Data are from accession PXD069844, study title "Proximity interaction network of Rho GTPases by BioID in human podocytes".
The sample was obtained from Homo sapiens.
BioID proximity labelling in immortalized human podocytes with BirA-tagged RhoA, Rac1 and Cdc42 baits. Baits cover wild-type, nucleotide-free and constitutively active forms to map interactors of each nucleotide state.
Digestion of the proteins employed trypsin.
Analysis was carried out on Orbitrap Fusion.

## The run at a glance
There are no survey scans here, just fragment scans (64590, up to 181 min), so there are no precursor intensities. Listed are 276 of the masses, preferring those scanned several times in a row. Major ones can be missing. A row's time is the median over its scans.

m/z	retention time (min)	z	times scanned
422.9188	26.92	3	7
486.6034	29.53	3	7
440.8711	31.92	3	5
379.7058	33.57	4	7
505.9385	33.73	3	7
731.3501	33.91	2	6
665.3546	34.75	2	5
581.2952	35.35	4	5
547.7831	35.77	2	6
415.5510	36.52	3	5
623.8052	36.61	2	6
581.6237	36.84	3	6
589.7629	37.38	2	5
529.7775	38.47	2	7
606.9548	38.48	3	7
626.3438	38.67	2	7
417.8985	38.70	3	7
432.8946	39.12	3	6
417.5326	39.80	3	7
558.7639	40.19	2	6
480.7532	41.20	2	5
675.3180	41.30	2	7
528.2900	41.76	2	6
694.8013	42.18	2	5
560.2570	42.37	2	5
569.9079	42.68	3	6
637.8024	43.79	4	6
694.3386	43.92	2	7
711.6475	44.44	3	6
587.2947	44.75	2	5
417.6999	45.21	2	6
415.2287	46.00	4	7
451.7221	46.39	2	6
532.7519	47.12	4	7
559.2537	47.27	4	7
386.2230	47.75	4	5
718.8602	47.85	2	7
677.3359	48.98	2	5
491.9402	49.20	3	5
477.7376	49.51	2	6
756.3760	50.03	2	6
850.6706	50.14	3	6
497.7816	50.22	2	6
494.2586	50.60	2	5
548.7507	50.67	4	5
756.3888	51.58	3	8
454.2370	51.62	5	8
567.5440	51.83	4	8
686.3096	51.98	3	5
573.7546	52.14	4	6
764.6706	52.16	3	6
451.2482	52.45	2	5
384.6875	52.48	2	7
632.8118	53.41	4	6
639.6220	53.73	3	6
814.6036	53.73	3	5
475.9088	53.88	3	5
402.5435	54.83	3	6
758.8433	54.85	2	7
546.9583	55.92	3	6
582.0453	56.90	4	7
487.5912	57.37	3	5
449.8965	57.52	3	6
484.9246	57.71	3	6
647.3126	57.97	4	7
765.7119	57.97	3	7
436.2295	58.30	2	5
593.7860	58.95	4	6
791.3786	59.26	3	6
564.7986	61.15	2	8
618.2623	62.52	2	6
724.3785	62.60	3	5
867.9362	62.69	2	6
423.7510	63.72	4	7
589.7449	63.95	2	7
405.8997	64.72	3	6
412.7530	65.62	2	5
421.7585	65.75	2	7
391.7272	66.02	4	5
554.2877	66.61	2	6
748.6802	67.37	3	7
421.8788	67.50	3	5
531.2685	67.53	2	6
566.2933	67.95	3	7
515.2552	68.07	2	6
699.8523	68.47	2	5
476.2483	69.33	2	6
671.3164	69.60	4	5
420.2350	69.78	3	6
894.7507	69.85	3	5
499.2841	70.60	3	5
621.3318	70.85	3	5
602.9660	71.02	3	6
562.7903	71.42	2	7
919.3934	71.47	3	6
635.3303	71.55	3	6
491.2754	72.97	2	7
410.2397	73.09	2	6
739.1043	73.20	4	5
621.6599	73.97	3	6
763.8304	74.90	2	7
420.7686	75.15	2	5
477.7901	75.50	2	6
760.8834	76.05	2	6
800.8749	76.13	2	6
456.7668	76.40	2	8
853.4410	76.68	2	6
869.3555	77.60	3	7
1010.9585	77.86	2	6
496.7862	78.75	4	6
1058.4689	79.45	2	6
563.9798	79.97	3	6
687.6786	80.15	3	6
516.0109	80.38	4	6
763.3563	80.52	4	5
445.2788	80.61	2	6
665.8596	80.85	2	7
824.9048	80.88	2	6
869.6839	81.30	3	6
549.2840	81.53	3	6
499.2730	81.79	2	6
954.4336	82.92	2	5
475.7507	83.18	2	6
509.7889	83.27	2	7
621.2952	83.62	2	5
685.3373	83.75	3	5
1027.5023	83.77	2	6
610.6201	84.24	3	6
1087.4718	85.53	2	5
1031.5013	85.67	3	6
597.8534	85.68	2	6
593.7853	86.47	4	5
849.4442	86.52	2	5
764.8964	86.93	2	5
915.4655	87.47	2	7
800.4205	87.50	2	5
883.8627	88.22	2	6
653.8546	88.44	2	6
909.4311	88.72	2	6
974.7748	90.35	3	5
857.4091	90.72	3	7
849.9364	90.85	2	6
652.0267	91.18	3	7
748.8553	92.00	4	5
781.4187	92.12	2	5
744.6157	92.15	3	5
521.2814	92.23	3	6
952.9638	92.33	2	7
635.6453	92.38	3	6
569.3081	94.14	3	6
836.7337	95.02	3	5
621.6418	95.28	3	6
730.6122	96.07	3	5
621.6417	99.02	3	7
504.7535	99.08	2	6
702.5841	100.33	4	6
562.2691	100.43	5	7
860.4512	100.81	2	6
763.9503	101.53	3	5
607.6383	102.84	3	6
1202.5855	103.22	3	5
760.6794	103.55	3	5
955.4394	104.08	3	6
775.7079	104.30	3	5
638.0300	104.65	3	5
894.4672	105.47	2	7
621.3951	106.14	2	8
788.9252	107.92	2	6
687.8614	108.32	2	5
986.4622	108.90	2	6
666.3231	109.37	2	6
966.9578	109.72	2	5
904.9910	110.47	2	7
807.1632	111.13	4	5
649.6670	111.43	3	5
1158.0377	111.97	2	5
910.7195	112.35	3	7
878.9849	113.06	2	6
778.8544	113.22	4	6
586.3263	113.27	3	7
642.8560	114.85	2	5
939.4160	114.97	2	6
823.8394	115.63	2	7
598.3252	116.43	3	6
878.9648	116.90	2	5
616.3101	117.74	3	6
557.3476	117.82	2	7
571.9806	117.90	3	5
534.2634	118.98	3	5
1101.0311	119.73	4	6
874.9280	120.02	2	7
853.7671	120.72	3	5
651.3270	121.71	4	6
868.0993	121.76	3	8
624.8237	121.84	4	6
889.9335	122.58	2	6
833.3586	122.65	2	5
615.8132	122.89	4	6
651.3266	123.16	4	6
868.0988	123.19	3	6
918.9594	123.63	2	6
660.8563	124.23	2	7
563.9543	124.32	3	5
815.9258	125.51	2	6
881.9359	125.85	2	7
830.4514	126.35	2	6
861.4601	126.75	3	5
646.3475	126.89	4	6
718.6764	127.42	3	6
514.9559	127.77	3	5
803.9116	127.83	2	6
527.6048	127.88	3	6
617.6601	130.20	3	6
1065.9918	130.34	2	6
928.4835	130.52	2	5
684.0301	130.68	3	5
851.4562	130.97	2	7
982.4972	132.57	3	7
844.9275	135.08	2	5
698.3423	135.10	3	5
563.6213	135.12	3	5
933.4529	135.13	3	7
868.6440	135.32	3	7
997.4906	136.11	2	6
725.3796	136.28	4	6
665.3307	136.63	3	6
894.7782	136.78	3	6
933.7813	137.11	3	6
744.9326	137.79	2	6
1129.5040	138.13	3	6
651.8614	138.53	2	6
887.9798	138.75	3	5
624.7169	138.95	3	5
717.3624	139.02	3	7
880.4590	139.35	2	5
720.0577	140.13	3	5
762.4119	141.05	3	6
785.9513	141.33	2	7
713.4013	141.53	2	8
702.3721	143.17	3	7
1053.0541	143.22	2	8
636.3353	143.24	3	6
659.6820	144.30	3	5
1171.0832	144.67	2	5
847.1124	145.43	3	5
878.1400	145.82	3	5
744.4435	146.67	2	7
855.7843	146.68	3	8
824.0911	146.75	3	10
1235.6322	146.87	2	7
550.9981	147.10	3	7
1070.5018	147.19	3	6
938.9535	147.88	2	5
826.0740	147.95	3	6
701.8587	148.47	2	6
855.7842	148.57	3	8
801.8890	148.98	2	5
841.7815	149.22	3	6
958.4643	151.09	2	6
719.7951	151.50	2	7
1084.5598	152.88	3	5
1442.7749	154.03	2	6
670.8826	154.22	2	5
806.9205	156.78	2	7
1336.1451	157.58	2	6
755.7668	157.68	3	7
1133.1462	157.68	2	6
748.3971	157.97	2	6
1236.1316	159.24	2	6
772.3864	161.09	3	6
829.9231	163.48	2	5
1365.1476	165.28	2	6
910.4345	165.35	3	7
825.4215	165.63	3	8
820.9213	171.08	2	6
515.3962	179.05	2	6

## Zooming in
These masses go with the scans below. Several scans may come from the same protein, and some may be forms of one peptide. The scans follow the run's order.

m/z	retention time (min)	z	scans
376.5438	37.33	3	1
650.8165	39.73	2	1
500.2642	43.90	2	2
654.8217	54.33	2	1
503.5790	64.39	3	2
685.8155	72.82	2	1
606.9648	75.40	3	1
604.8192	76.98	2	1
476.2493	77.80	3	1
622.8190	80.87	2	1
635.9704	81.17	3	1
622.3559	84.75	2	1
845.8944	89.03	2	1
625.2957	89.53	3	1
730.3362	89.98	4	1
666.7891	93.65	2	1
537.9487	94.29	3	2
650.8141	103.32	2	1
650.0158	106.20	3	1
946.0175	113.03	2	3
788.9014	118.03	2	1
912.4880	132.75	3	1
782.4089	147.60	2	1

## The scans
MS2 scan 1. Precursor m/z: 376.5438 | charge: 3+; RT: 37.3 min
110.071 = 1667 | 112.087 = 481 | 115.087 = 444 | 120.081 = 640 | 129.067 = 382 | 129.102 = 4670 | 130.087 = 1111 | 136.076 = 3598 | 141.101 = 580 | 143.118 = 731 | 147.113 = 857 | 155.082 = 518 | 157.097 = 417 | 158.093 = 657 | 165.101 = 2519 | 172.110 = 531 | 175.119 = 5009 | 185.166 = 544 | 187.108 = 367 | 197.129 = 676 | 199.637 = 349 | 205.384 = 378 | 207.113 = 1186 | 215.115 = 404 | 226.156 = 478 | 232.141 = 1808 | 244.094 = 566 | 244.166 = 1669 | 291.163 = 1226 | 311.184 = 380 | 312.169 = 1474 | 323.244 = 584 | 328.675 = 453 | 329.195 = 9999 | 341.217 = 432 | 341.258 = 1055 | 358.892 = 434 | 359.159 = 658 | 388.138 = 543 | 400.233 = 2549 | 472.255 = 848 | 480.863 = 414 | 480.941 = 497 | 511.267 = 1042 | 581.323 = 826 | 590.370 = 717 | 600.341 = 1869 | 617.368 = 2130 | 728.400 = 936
Fragment ions: y1+ +R (175.119); y2+ +G (232.141); y3+ +P (329.195); y3++ (165.101); y4+ +A (400.233); b3+ +KLV (341.258); b6+ +GSD (600.341); b7+ +Q (728.400); y1-NH3+ (158.093); y2-NH3+ (215.115); y3-H2O+ (311.184); y3-NH3+ (312.169); y5-NH3+ (511.267); b3-H2O+ (323.244); internal VG-CO (129.102); internal PG (155.082); internal VG (157.097); internal DQ (244.094); internal VGSD (359.159); imm R-NH3 (112.087)
Proposed peptide: KLVGSDQAPGR
Match confidence: 0.99

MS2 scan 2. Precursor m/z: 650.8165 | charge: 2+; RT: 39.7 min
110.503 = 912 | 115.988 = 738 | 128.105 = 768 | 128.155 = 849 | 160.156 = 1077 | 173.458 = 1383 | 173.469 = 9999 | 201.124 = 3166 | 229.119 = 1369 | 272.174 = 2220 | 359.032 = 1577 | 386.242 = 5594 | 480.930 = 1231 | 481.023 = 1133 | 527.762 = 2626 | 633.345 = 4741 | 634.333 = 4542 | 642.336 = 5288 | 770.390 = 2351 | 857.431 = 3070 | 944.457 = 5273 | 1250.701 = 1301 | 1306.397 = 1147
Fragment ions: y2+ +PR (272.174); y6+ (642.336); y7+ +Q (770.390); y8+ +S (857.431); y9+ +S (944.457); b2+ +DL (229.119); y10-H2O++ (527.762); a2+ (201.124)
Proposed peptide: DLQSSQGGQQPR
Match confidence: 0.99

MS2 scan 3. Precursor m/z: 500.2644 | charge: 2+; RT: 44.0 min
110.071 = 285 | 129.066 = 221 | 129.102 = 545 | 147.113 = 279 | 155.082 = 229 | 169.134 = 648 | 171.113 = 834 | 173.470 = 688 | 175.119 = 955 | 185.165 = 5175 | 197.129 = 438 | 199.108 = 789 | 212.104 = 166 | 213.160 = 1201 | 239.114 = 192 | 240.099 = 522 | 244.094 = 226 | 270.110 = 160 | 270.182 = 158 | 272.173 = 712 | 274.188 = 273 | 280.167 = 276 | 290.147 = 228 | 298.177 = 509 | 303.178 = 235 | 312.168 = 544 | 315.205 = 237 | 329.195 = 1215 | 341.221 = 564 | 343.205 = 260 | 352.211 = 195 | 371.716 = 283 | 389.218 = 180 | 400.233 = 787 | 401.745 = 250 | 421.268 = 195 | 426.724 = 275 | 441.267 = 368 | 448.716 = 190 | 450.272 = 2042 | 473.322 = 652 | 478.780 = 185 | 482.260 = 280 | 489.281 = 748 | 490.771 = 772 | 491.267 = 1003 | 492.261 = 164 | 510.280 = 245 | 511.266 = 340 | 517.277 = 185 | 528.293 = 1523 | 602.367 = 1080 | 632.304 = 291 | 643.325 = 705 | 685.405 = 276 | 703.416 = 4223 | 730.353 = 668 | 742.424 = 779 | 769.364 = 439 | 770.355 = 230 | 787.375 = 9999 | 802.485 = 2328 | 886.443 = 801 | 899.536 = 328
Compared with scan 1, this peptide measures about 128.10 Da lighter. The peaks in common include that scan's y1+, y3+ and y4+. Moved by the same mass: scan 1's b3+ to 213.160 (b2+ here).
Fragment ions: y1+ +R (175.119); y3+ +PG (329.195); y4+ +A (400.233); y5+ +Q (528.293); y6+ +D (643.325); y7+ +S (730.353); y8+ +G (787.375); y9+ +V (886.443); b2+ +LV (213.160); b3+ +G (270.182); y3-NH3+ (312.168); y5-NH3+ (511.266); y8-H2O+ (769.364); y8-NH3+ (770.355); a2+ (185.165); p-H2O++ (491.267); internal PG (155.082); internal DQ (244.094)
Proposed peptide: LVGSDQAPGR
Match confidence: 0.99

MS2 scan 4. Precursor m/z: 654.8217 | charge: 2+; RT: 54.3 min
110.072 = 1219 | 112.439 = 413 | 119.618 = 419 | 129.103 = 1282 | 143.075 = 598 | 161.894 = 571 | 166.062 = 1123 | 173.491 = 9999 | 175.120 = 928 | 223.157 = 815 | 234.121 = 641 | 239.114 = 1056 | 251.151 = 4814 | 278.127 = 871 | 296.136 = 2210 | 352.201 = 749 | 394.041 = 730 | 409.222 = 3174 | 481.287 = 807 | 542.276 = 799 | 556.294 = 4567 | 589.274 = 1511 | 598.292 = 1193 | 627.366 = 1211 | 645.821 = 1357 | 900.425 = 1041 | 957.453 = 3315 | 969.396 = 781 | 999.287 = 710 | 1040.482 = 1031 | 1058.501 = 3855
Fragment ions: y1+ +R (175.120); y7+ (900.425); y8+ +G (957.453); y9+ +T (1058.501); b2+ +LH (251.151); b3+ +T (352.201); b4+ +G (409.222); y9-H2O+ (1040.482); y10-H2O++ (589.274); a2+ (223.157); p-H2O++ (645.821); internal HT (239.114); internal HTG-H2O (278.127); internal HTG (296.136); imm H (110.072)
Proposed peptide: LHTGPLPEQC[Carboxymethyl]R
Match confidence: 0.90

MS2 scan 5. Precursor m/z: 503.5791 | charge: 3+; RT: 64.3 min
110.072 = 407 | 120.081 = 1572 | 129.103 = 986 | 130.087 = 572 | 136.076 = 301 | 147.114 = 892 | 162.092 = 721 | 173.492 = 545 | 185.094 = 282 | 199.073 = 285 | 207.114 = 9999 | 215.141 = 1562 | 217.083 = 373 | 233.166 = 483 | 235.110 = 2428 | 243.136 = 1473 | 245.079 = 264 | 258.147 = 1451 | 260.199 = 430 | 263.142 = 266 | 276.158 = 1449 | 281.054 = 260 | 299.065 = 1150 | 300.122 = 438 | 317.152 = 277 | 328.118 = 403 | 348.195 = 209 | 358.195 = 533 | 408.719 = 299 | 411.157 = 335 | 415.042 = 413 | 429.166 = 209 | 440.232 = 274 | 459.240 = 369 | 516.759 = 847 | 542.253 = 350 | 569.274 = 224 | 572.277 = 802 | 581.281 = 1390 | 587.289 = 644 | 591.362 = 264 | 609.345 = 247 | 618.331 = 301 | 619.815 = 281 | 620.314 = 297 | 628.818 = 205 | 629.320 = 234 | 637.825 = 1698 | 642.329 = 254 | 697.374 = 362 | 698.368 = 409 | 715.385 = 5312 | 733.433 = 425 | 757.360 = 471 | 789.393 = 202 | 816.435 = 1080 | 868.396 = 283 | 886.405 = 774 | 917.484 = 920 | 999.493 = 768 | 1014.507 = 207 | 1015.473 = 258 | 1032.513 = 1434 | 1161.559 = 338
Fragment ions: y1+ +K (147.114); y2+ +E (276.158); y5+ +ARD (618.331); y6+ +P (715.385); y6++ (358.195); y7+ +T (816.435); y7++ (408.719); y8+ +T (917.484); y8++ (459.240); y9+ +D (1032.513); y9++ (516.759); y10+ +E (1161.559); y10++ (581.281); y11++ +L (637.825); b2+ +SF (235.110); b3+ +L (348.195); y1-H2O+ (129.103); y1-NH3+ (130.087); y2-H2O+ (258.147); y6-H2O+ (697.374); y6-NH3+ (698.368); y9-H2O+ (1014.507); y9-NH3+ (1015.473); y10-H2O++ (572.277); y11-H2O++ (628.818); y11-NH3++ (629.320); a2+ (207.114); internal DT-H2O (199.073); internal LE-CO (215.141); internal DT (217.083); internal LE (243.136); internal ED (245.079); internal PARD (440.232); internal PARDE (569.274); imm F (120.081)
Proposed peptide: SFLEDTTPARDEK
Match confidence: 0.99

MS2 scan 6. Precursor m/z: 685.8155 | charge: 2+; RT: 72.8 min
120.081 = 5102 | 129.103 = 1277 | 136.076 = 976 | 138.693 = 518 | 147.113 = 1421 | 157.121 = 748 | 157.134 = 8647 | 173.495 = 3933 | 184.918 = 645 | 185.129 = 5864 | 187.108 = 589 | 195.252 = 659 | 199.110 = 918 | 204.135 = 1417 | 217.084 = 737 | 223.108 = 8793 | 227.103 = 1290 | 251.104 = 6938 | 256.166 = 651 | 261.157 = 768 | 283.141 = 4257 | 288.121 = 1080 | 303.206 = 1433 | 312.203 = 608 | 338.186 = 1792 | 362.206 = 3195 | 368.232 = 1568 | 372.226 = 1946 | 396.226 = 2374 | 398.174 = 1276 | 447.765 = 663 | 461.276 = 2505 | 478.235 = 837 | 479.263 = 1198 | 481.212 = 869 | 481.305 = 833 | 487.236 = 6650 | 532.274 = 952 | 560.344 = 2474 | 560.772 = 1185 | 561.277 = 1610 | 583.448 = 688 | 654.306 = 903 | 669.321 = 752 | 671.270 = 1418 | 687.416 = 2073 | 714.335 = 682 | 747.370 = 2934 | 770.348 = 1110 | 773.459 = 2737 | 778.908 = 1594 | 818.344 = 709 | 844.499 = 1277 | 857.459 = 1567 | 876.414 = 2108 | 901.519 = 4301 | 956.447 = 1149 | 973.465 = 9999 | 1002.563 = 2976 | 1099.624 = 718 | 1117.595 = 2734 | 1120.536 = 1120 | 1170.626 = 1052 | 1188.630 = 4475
Fragment ions: y1+ +K (147.113); y2+ +G (204.135); y3+ +V (303.206); y5+ +ND (532.274); y7+ +SQ (747.370); y8+ +E (876.414); y9+ +P (973.465); y9++ (487.236); y10+ +F (1120.536); y10++ (560.772); b2+ +SY (251.104); b3+ +F (398.174); y1-H2O+ (129.103); y2-NH3+ (187.108); y9-NH3+ (956.447); y9-H2O++ (478.235); a2+ (223.108); internal PESQND (671.270); imm F (120.081); imm Y (136.076); y10++ 13C (561.277)
Proposed peptide: SYFPESQNDVGK
Match confidence: 0.99

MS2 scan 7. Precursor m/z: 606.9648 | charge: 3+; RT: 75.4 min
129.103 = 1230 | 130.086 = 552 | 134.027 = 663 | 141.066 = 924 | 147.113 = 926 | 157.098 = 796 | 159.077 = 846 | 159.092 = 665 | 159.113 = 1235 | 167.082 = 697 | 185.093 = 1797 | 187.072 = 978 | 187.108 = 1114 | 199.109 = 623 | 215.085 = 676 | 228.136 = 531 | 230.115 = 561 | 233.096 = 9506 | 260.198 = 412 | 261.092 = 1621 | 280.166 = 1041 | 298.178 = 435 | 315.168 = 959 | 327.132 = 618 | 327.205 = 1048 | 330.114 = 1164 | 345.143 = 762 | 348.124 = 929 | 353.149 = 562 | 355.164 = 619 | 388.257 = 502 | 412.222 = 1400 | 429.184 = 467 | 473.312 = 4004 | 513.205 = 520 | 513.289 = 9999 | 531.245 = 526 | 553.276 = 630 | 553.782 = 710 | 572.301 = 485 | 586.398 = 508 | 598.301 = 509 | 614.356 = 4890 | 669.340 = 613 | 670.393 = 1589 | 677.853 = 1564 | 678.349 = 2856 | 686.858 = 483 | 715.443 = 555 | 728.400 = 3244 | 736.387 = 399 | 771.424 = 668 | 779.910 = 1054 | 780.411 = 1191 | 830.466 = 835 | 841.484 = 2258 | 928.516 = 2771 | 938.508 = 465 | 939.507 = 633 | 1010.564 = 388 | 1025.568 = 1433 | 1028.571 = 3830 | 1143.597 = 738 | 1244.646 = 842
Fragment ions: y1+ +K (147.113); y4+ +PTK (473.312); y5+ +I (586.398); y6+ +E (715.443); y7+ +D (830.466); y9+ +PT (1028.571); y10+ +D (1143.597); y10++ (572.301); y11+ +T (1244.646); y12++ +Q (686.858); y13++ +V (736.387); y14++ +S (779.910); b2+ +C[Carboxymethyl]V (261.092); b3+ +S (348.124); y1-H2O+ (129.103); y1-NH3+ (130.086); y9-H2O+ (1010.564); y12-H2O++ (677.853); y12-NH3++ (678.349); b3-H2O+ (330.114); b4-H2O+ (429.184); a1+ (134.027); a2+ (233.096); internal SVQ (315.168); internal QTD-H2O (327.132); internal PTK (327.205); internal QTD (345.143); y14++ 13C (780.411)
Proposed peptide: C[Carboxymethyl]VSVQTDPTDEIPTKK
Match confidence: 0.99
Probable co-eluting peptide: ADPSLNPEQLK (2+, m/z 606.32): b2+ (187.072); y2+ (260.198); y3+ (388.257); y5+ (614.356); y6+ (728.400); y7+ (841.484); y8+ (928.516); y9+ (1025.568)

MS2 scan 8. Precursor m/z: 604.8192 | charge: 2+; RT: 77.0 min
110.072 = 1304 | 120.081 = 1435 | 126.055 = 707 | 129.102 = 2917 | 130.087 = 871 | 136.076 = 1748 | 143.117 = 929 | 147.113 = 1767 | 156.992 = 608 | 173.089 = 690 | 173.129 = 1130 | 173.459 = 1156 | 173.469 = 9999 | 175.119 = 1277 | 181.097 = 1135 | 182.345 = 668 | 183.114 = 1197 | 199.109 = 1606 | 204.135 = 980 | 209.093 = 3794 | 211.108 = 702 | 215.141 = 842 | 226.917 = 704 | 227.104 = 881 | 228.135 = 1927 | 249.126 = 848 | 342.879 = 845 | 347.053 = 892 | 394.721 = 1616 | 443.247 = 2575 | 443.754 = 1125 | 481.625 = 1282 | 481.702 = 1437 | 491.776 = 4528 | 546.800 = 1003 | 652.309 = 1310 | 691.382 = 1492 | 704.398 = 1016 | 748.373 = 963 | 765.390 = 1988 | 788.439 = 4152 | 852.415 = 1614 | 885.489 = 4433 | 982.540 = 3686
Fragment ions: y1+ +K (147.113); y6+ (691.382); y7+ +P (788.439); y7++ (394.721); y8+ +P (885.489); y8++ (443.247); y9+ +P (982.540); y9++ (491.776); b2+ +EP (227.104); y1-H2O+ (129.102); y1-NH3+ (130.087); b2-H2O+ (209.093); a2+ (199.109); imm F (120.081)
Proposed peptide: EPPPPPFSVNK
Match confidence: 0.99

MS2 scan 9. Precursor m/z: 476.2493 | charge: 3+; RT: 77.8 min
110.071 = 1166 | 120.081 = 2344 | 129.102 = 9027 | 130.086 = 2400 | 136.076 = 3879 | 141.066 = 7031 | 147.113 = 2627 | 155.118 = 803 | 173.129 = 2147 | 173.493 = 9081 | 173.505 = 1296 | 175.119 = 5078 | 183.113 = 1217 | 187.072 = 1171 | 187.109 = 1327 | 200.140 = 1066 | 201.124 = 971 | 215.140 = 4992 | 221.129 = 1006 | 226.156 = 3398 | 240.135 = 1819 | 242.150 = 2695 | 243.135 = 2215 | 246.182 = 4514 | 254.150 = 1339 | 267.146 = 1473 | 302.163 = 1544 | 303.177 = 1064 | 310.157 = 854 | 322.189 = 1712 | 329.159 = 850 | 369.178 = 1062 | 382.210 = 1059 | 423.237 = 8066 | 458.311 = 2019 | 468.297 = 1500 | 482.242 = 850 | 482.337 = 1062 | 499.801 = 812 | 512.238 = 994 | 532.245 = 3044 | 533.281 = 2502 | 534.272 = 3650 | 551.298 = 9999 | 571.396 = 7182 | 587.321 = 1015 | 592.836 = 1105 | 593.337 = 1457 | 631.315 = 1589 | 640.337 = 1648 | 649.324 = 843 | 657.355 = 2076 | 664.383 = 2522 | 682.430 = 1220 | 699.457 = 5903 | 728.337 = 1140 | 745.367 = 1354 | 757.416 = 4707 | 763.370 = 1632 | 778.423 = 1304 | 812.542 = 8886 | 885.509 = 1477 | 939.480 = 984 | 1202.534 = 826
Fragment ions: y1+ +R (175.119); y2+ +F (322.189); y3+ +T (423.237); y4+ +Q (551.298); y5+ +I (664.383); y6+ +N (778.423); b5+ (649.324); b6+ +N (763.370); y4-H2O+ (533.281); y4-NH3+ (534.272); y4-H2O++ (267.146); b2-H2O+ (240.135); b3-H2O+ (369.178); b4-H2O+ (532.245); b5-H2O+ (631.315); imm F (120.081); imm Y (136.076)
Proposed peptide: EKEYVNIQTFR
Match confidence: 0.99

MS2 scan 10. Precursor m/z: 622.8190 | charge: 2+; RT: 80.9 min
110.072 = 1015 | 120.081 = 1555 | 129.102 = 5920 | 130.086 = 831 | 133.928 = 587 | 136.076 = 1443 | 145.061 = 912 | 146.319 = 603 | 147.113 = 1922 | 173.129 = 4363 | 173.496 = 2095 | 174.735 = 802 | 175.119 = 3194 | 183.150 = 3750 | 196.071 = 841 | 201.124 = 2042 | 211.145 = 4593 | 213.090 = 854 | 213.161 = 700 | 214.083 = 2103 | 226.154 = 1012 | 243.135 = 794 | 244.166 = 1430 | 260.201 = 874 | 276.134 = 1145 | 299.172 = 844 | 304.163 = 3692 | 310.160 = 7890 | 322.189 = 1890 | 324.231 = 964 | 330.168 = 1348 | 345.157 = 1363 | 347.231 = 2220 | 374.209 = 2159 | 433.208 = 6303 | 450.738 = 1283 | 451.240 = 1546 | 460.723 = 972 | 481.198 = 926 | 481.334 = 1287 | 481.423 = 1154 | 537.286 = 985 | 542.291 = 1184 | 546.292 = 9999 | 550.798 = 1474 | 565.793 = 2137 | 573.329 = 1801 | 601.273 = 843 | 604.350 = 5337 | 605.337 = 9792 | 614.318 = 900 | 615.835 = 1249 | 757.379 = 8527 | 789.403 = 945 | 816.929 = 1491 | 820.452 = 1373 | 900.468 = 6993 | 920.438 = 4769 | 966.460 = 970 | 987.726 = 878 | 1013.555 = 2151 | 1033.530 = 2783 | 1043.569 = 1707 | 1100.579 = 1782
Fragment ions: y1+ +R (175.119); y2+ +E (304.163); y3+ +E (433.208); y4+ +I (546.292); y5+ +K[Biotin] (900.468); y5++ (450.738); y6+ +L (1013.555); y7+ +S (1100.579); y7++ (550.798); b2+ +GS (145.061); y7-NH3++ (542.291); b3-H2O+ (214.083); p-NH3++ (614.318)
Proposed peptide: GSSLK[Biotin]IEER
Match confidence: 0.90

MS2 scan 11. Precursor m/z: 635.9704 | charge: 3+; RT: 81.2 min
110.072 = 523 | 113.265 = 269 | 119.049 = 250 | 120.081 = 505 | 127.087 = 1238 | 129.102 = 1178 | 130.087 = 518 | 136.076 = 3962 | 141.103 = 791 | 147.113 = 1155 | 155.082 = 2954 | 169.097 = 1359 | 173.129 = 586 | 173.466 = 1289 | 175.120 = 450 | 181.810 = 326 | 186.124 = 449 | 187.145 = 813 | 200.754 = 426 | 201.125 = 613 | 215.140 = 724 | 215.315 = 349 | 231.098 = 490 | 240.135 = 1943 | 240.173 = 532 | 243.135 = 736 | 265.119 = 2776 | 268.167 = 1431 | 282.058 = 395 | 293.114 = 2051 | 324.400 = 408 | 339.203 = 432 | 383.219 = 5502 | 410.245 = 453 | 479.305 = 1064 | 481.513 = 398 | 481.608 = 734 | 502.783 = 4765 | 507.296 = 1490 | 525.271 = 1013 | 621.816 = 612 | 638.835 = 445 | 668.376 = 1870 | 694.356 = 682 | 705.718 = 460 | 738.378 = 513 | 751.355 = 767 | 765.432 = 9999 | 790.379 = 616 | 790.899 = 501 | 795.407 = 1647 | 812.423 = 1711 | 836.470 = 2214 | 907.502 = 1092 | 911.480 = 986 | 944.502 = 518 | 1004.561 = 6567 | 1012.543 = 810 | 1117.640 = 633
Fragment ions: y1+ +K (147.113); y4+ +SYQ (525.271); y6+ +TK[Carboxymethyl] (812.423); y7+ +V (911.480); y8+ +T (1012.543); y10++ +TE (621.816); b2+ +YE (293.114); y1-H2O+ (129.102); y1-NH3+ (130.087); a2+ (265.119); imm Y (136.076)
Proposed peptide: YEIEETETVTK[Carboxymethyl]SYQK
Match confidence: 0.75

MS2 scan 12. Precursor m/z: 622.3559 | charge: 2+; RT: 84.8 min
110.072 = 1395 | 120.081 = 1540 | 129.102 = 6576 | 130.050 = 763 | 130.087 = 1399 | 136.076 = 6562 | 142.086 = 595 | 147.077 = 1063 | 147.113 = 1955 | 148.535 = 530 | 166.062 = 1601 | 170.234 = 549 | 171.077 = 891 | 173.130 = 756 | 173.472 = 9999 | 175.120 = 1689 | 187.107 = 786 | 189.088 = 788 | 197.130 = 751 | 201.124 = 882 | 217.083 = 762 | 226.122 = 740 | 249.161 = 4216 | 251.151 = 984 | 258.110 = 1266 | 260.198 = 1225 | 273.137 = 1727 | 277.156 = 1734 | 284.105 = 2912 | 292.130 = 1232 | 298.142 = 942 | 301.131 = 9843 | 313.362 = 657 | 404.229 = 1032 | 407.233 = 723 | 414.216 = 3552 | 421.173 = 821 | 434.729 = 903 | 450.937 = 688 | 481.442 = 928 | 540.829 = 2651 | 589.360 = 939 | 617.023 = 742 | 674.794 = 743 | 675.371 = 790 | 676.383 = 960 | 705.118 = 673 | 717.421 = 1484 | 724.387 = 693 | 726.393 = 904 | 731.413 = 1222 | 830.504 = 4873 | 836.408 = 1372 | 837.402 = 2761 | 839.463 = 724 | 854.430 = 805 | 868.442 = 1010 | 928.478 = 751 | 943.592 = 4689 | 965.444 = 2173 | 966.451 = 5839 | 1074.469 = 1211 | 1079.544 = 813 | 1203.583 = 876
Fragment ions: y1+ +K (147.113); y2+ +I (260.198); y5+ +ESL (589.360); y6+ +Q (717.421); y7+ +L (830.504); y8+ +I (943.592); y9++ +H (540.829); b2+ +YH (301.131); b3+ +I (414.216); y1-H2O+ (129.102); y1-NH3+ (130.087); a2+ (273.137); imm H (110.072); imm Y (136.076)
Proposed peptide: YHILQESLIK
Match confidence: 0.99

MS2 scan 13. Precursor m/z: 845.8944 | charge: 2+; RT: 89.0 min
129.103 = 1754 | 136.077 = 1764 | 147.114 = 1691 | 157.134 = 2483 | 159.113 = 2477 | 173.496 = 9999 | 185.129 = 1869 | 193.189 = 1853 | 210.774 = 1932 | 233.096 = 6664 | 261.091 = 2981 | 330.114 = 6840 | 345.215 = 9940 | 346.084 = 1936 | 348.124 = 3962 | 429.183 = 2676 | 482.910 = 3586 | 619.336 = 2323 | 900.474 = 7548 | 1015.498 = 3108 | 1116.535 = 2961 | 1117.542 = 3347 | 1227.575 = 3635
Relative to scan 7, this peptide measures about 128.10 Da lighter. Recurring here: scan 7's b2+, b3+ and y1+. Shifted by that mass: scan 7's y4+ to 345.215 (y3+ here), y9+ to 900.474 (y8+ here), y10+ to 1015.498 (y9+ here).
Fragment ions: y1+ +K (147.114); y3+ +PT (345.215); y8+ (900.474); y9+ +D (1015.498); b2+ +C[Carboxymethyl]V (261.091); b3+ +S (348.124); y1-H2O+ (129.103); y11-NH3+ (1227.575); b3-H2O+ (330.114); b4-H2O+ (429.183); a2+ (233.096)
Proposed peptide: C[Carboxymethyl]VSVQTDPTDEIPTK
Match confidence: 0.99

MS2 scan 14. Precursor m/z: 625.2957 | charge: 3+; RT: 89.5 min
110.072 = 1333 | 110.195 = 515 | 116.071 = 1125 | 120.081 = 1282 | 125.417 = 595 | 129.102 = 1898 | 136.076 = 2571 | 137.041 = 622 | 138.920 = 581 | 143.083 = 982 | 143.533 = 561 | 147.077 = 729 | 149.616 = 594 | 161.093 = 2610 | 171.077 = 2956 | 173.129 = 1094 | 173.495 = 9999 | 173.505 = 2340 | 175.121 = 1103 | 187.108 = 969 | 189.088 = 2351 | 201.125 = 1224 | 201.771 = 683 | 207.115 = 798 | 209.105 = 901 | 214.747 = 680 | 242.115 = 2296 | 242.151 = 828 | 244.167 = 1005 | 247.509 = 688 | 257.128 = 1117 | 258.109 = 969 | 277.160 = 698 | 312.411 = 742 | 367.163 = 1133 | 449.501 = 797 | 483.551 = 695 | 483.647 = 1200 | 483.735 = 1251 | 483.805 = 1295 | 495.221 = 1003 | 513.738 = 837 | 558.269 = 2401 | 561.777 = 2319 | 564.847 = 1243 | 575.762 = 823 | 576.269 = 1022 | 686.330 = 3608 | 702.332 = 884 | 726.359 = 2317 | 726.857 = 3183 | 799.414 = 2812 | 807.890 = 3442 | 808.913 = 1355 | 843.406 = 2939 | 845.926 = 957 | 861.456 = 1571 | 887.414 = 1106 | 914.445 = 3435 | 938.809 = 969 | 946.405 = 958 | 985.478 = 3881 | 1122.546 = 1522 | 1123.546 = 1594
Fragment ions: y1+ +R (175.121); y4+ +GYY (558.269); y6+ +GA (686.330); y7+ +L (799.414); y8+ +D (914.445); y9+ +A (985.478); y10+ +H (1122.546); y10++ (561.777); y13++ +SLE (726.359); y14++ +Y (807.890); y15++ +A (843.406); b2+ +TS (189.088); b2-H2O+ (171.077); b3-H2O+ (242.115); a2+ (161.093); internal SL-CO (173.129); internal SL (201.125); internal HA (209.105); internal LGA (242.151); imm H (110.072); imm Y (136.076); y13++ 13C (726.857); y10+ 13C (1123.546)
Proposed peptide: TSAYSLEHADLGAGYYR
Match confidence: 0.99

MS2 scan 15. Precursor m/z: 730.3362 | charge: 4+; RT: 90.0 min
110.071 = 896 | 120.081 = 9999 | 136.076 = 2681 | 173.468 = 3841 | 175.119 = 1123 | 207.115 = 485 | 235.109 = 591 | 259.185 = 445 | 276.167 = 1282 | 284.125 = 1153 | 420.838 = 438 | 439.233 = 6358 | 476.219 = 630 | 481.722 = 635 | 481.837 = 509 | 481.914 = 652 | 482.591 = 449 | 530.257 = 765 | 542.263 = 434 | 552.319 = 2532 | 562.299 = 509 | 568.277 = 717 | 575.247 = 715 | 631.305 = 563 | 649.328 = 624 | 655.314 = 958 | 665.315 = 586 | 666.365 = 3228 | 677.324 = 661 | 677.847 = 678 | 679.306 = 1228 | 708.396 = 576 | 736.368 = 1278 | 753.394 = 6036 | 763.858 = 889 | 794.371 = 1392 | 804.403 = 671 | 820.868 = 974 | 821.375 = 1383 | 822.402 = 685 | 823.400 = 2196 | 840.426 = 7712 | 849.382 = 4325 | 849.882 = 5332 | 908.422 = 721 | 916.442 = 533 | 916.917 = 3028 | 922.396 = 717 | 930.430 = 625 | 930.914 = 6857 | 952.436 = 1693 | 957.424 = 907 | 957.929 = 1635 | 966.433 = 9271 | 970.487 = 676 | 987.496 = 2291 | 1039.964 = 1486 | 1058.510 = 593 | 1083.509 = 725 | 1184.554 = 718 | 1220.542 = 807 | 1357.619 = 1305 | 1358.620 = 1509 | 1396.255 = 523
Fragment ions: y1+ +R (175.119); y2+ +T (276.167); y3+ +Y (439.233); y4+ +I (552.319); y5+ +N (666.365); y6+ +S (753.394); y7+ +S (840.426); y8+ +F (987.496); b5+ (568.277); b6+ +S (655.314); b11+ (1220.542); b12+ +H (1357.619); b12++ (679.306); b15++ +PAD (820.868); b16++ +G (849.382); b17++ +Y (930.914); b18++ +A (966.433); b19++ +F (1039.964); y5-NH3+ (649.328); y6-NH3+ (736.368); y7-H2O+ (822.402); y8-NH3+ (970.487); y11-NH3++ (631.305); b8-H2O+ (823.400); b18-H2O++ (957.424); internal YA-CO (207.115); internal YA (235.109); internal PAD (284.125); internal PADGYA (575.247); imm H (110.071); imm F (120.081); imm Y (136.076); b15++ 13C (821.375); b16++ 13C (849.882); b18-H2O++ 13C (957.929); b12+ 13C (1358.620)
Proposed peptide: LSTEHSSVSEYHPADGYAFSSNIYTR
Match confidence: 0.99

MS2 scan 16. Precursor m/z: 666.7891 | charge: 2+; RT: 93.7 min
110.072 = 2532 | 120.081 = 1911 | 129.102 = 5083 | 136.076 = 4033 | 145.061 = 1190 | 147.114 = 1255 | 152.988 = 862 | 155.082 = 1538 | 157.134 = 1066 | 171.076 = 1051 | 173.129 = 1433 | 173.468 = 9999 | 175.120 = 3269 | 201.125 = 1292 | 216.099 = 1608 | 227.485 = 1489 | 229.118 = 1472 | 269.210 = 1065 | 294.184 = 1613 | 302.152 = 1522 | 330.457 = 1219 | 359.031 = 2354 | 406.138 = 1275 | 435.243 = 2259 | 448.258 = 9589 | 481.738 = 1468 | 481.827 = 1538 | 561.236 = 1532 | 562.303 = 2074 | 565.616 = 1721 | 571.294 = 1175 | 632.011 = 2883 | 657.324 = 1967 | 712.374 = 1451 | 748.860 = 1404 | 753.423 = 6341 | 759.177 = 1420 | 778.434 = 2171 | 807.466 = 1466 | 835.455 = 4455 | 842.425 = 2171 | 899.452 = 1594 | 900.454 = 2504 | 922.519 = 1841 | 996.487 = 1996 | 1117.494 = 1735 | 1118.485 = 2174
Fragment ions: y1+ +R (175.120); y3+ +LM[Oxidation] (435.243); y6+ +PFY (842.425); y7+ +G (899.452); y9+ +GC[Carboxymethyl] (1117.494); b2+ +SG (145.061); b3+ +A (216.099); y6-CH4SO+ (778.434); y7-CH4SO+ (835.455); imm F (120.081); imm Y (136.076)
Proposed peptide: SGAGC[Carboxymethyl]GPFYLM[Oxidation]R
Match confidence: 0.99

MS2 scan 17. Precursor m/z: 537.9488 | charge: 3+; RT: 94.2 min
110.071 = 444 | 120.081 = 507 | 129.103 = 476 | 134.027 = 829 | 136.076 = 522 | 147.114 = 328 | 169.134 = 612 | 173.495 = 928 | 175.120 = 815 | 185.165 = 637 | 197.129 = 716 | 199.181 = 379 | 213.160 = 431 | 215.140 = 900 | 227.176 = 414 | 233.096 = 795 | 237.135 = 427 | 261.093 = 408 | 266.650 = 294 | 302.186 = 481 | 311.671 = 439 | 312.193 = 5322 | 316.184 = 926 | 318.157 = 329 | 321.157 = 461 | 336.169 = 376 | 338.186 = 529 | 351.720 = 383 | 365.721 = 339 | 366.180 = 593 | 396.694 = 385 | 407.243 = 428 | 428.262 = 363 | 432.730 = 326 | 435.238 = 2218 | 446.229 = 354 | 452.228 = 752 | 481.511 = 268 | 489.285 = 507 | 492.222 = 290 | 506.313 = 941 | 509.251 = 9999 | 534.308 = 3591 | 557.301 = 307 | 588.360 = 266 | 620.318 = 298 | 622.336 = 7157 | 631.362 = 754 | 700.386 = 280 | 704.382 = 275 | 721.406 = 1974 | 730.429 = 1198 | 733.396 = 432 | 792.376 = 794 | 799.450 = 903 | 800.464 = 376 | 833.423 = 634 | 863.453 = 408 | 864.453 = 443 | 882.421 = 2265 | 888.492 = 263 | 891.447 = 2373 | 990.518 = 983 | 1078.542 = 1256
Fragment ions: y1+ +R (175.120); y2+ +Y (338.186); y3+ +N (452.228); y4+ +G (509.251); y5+ +L (622.336); y5++ (311.671); y6+ +V (721.406); y7+ +C[Carboxymethyl] (882.421); y9+ +PV (1078.542); b2+ +VP (197.129); b4+ +TH (435.238); b5+ +V (534.308); b6+ +P (631.362); b6++ (316.184); b7+ +V (730.429); b7++ (365.721); b8+ +C[Carboxymethyl] (891.447); b8++ (446.229); b9+ +V (990.518); y2-NH3+ (321.157); y4-NH3+ (492.222); y6-NH3+ (704.382); a2+ (169.134); a4+ (407.243); a5+ (506.313); a8+ (863.453); internal VL-CO (185.165); internal VL (213.160); internal VC[Carboxymethyl]-CO (233.096); internal HV (237.135); internal VC[Carboxymethyl] (261.093); internal PTH-H2O (318.157); internal PTH (336.169); imm H (110.071); imm Y (136.076); a8+ 13C (864.453)
Proposed peptide: VPTHVPVC[Carboxymethyl]VLGNYR
Match confidence: 0.99

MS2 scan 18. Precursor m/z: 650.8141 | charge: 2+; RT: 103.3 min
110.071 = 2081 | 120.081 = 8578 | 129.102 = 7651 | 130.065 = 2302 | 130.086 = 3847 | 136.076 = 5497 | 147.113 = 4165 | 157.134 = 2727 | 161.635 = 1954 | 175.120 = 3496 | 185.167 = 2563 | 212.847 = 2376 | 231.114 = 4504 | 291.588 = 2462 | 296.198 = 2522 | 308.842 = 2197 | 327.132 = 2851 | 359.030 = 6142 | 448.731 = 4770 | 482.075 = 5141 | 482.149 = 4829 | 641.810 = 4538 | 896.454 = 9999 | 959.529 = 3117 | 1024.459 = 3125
Fragment ions: no assignments
Proposed peptide: no peptide assigned

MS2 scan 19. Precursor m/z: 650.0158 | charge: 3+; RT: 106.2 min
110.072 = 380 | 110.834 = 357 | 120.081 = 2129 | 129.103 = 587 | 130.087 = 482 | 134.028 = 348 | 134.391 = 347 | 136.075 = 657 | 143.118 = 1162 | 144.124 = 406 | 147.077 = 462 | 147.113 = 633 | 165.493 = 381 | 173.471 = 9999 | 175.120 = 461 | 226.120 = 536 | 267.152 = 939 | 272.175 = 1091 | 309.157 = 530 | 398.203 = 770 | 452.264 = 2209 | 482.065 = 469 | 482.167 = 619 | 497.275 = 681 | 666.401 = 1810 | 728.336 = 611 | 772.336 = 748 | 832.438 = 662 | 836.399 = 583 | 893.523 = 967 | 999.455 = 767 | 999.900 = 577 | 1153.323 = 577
Fragment ions: y1+ +K (147.113); y4+ +PAH (452.264); y6+ +TL (666.401); y8+ +NI (893.523); b5+ (497.275); y1-H2O+ (129.103); y1-NH3+ (130.087); y2-NH3+ (267.152); y15-NH3++ (832.438); a2+ (143.118); internal PQTA (398.203); imm H (110.072)
Proposed peptide: GLPQTAVC[Carboxymethyl]NLNITLPAHK
Match confidence: 0.90

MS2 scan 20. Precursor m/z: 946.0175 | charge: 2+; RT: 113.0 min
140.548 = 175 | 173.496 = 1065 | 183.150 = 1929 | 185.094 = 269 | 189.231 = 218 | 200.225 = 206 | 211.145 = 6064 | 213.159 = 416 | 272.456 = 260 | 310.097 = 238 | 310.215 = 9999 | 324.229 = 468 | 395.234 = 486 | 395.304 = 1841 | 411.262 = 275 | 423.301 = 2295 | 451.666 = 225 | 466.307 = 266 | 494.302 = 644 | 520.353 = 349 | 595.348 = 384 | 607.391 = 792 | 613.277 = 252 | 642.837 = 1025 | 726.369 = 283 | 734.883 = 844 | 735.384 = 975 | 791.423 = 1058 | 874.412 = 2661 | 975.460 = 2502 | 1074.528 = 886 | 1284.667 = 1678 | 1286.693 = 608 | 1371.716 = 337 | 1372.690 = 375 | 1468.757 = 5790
Fragment ions: no assignments
Proposed peptide: no reliable match

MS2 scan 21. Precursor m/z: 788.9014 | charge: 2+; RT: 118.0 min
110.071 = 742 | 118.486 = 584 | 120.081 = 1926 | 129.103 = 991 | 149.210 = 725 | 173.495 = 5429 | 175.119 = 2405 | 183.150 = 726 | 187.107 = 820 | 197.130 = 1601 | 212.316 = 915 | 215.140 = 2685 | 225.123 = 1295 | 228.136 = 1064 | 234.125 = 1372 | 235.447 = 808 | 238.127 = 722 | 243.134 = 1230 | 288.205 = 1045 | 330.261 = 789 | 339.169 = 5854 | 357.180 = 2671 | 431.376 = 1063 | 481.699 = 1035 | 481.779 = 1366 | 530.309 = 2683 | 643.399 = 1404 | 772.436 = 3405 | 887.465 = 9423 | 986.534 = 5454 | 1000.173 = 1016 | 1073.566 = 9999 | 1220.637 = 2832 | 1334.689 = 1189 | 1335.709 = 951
Fragment ions: y1+ +R (175.119); y2+ +I (288.205); y4+ +NQ (530.309); y5+ +I (643.399); y6+ +E (772.436); y7+ +D (887.465); y8+ +V (986.534); y9+ +S (1073.566); y10+ +F (1220.637); y11+ +N (1334.689); b2+ +EL (243.134); b3+ +N (357.180); b2-H2O+ (225.123); b3-H2O+ (339.169); a2+ (215.140); internal SV (187.107); internal LN (228.136); imm F (120.081)
Proposed peptide: ELNFSVDEINQIR
Match confidence: 0.99

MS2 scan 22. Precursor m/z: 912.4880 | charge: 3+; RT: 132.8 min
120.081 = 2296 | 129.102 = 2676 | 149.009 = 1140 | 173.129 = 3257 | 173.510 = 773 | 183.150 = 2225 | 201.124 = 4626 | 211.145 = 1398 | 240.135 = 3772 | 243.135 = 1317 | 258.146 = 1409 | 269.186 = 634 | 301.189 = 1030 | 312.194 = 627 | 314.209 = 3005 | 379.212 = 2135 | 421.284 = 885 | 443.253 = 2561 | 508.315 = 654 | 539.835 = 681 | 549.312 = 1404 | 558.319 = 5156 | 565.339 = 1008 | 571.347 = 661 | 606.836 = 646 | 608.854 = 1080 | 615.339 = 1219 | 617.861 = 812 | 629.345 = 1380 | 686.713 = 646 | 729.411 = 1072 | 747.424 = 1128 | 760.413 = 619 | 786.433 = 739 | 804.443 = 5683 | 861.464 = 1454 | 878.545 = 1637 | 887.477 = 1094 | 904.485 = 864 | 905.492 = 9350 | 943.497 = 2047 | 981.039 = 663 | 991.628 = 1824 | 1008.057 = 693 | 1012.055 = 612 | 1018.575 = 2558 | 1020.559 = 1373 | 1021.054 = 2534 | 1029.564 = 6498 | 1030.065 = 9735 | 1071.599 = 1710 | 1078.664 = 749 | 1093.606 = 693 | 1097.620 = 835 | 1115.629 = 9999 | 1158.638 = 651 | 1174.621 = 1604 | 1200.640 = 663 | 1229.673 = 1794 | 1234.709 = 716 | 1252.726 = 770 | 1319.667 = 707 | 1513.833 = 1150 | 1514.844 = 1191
Fragment ions: no assignments
Proposed peptide: no peptide assigned

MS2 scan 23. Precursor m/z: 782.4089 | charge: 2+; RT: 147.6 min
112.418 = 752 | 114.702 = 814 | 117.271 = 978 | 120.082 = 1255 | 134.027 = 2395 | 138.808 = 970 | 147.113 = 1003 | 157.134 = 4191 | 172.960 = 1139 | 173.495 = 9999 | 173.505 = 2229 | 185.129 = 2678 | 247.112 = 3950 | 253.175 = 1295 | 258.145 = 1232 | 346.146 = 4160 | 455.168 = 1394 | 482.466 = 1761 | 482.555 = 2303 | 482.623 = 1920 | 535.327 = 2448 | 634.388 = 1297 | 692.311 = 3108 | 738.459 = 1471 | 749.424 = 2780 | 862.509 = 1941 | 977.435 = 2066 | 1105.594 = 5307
Fragment ions: y1+ +K (147.113); y4+ +FLQ (535.327); y5+ +V (634.388); y6+ +D (749.424); y7+ +L (862.509); y9+ +DQ (1105.594); b2+ +AL (185.129); b3+ +C[Carboxymethyl] (346.146); y2-NH3+ (258.145); a2+ (157.134); imm F (120.082)
Proposed peptide: ALC[Carboxymethyl]IDQLDVFLQK
Match confidence: 0.99

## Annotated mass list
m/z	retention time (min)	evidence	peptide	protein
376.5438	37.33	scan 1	KLVGSDQAPGR	RABL6
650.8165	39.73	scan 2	DLQSSQGGQQPR	SH3RF1
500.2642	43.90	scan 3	LVGSDQAPGR	RABL6
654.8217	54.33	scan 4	LHTGPLPEQC[Carboxymethyl]R	MED19
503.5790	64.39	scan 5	SFLEDTTPARDEK	RABL6
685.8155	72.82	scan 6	SYFPESQNDVGK	ANK3
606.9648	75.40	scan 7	C[Carboxymethyl]VSVQTDPTDEIPTKK	SON
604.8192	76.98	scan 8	EPPPPPFSVNK	OCRL
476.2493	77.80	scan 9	EKEYVNIQTFR	OCRL
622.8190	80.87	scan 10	GSSLK[Biotin]IEER	CALD1
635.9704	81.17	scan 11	YEIEETETVTK[Carboxymethyl]SYQK (uncertain)	CALD1, if the peptide is right
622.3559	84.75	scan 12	YHILQESLIK	MTMR9
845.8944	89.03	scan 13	C[Carboxymethyl]VSVQTDPTDEIPTK	SON
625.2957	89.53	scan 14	TSAYSLEHADLGAGYYR	SIPA1
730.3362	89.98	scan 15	LSTEHSSVSEYHPADGYAFSSNIYTR	EPS8
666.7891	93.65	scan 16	SGAGC[Carboxymethyl]GPFYLM[Oxidation]R	MED19
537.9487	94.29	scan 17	VPTHVPVC[Carboxymethyl]VLGNYR	RABL6
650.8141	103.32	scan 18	unassigned	-
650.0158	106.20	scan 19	GLPQTAVC[Carboxymethyl]NLNITLPAHK	ANK3
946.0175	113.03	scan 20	unassigned	-
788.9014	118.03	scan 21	ELNFSVDEINQIR	ANK3
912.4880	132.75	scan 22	unassigned	-
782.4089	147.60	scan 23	ALC[Carboxymethyl]IDQLDVFLQK	RBM26

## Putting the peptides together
- Scans 1, 3, 5 and 17: 4 peptides of Rab-like protein 6 (RABL6, Q3YEC7). These scans cover residues 7-17, 165-178 and 402-414 of its 729 residues.
- Scans 4 and 16: 2 peptides of Mediator of RNA polymerase II transcription subunit 19 (MED19, A0JLT2). These scans cover residues 58-69 and 154-164 of its 244 residues.
- Scans 6, 19 and 21: 3 peptides of Ankyrin-3 (ANK3, Q12955). These scans cover residues 1423-1440, 4111-4123 and 4265-4276 of its 4377 residues.
- Scans 7 and 13: 2 peptides of Protein SON (SON, P18583). These scans cover residues 92-107 of its 2426 residues.
- Scans 8 and 9: 2 peptides of Inositol polyphosphate 5-phosphatase OCRL (OCRL, Q01968). These scans cover residues 176-186 and 231-241 of its 901 residues.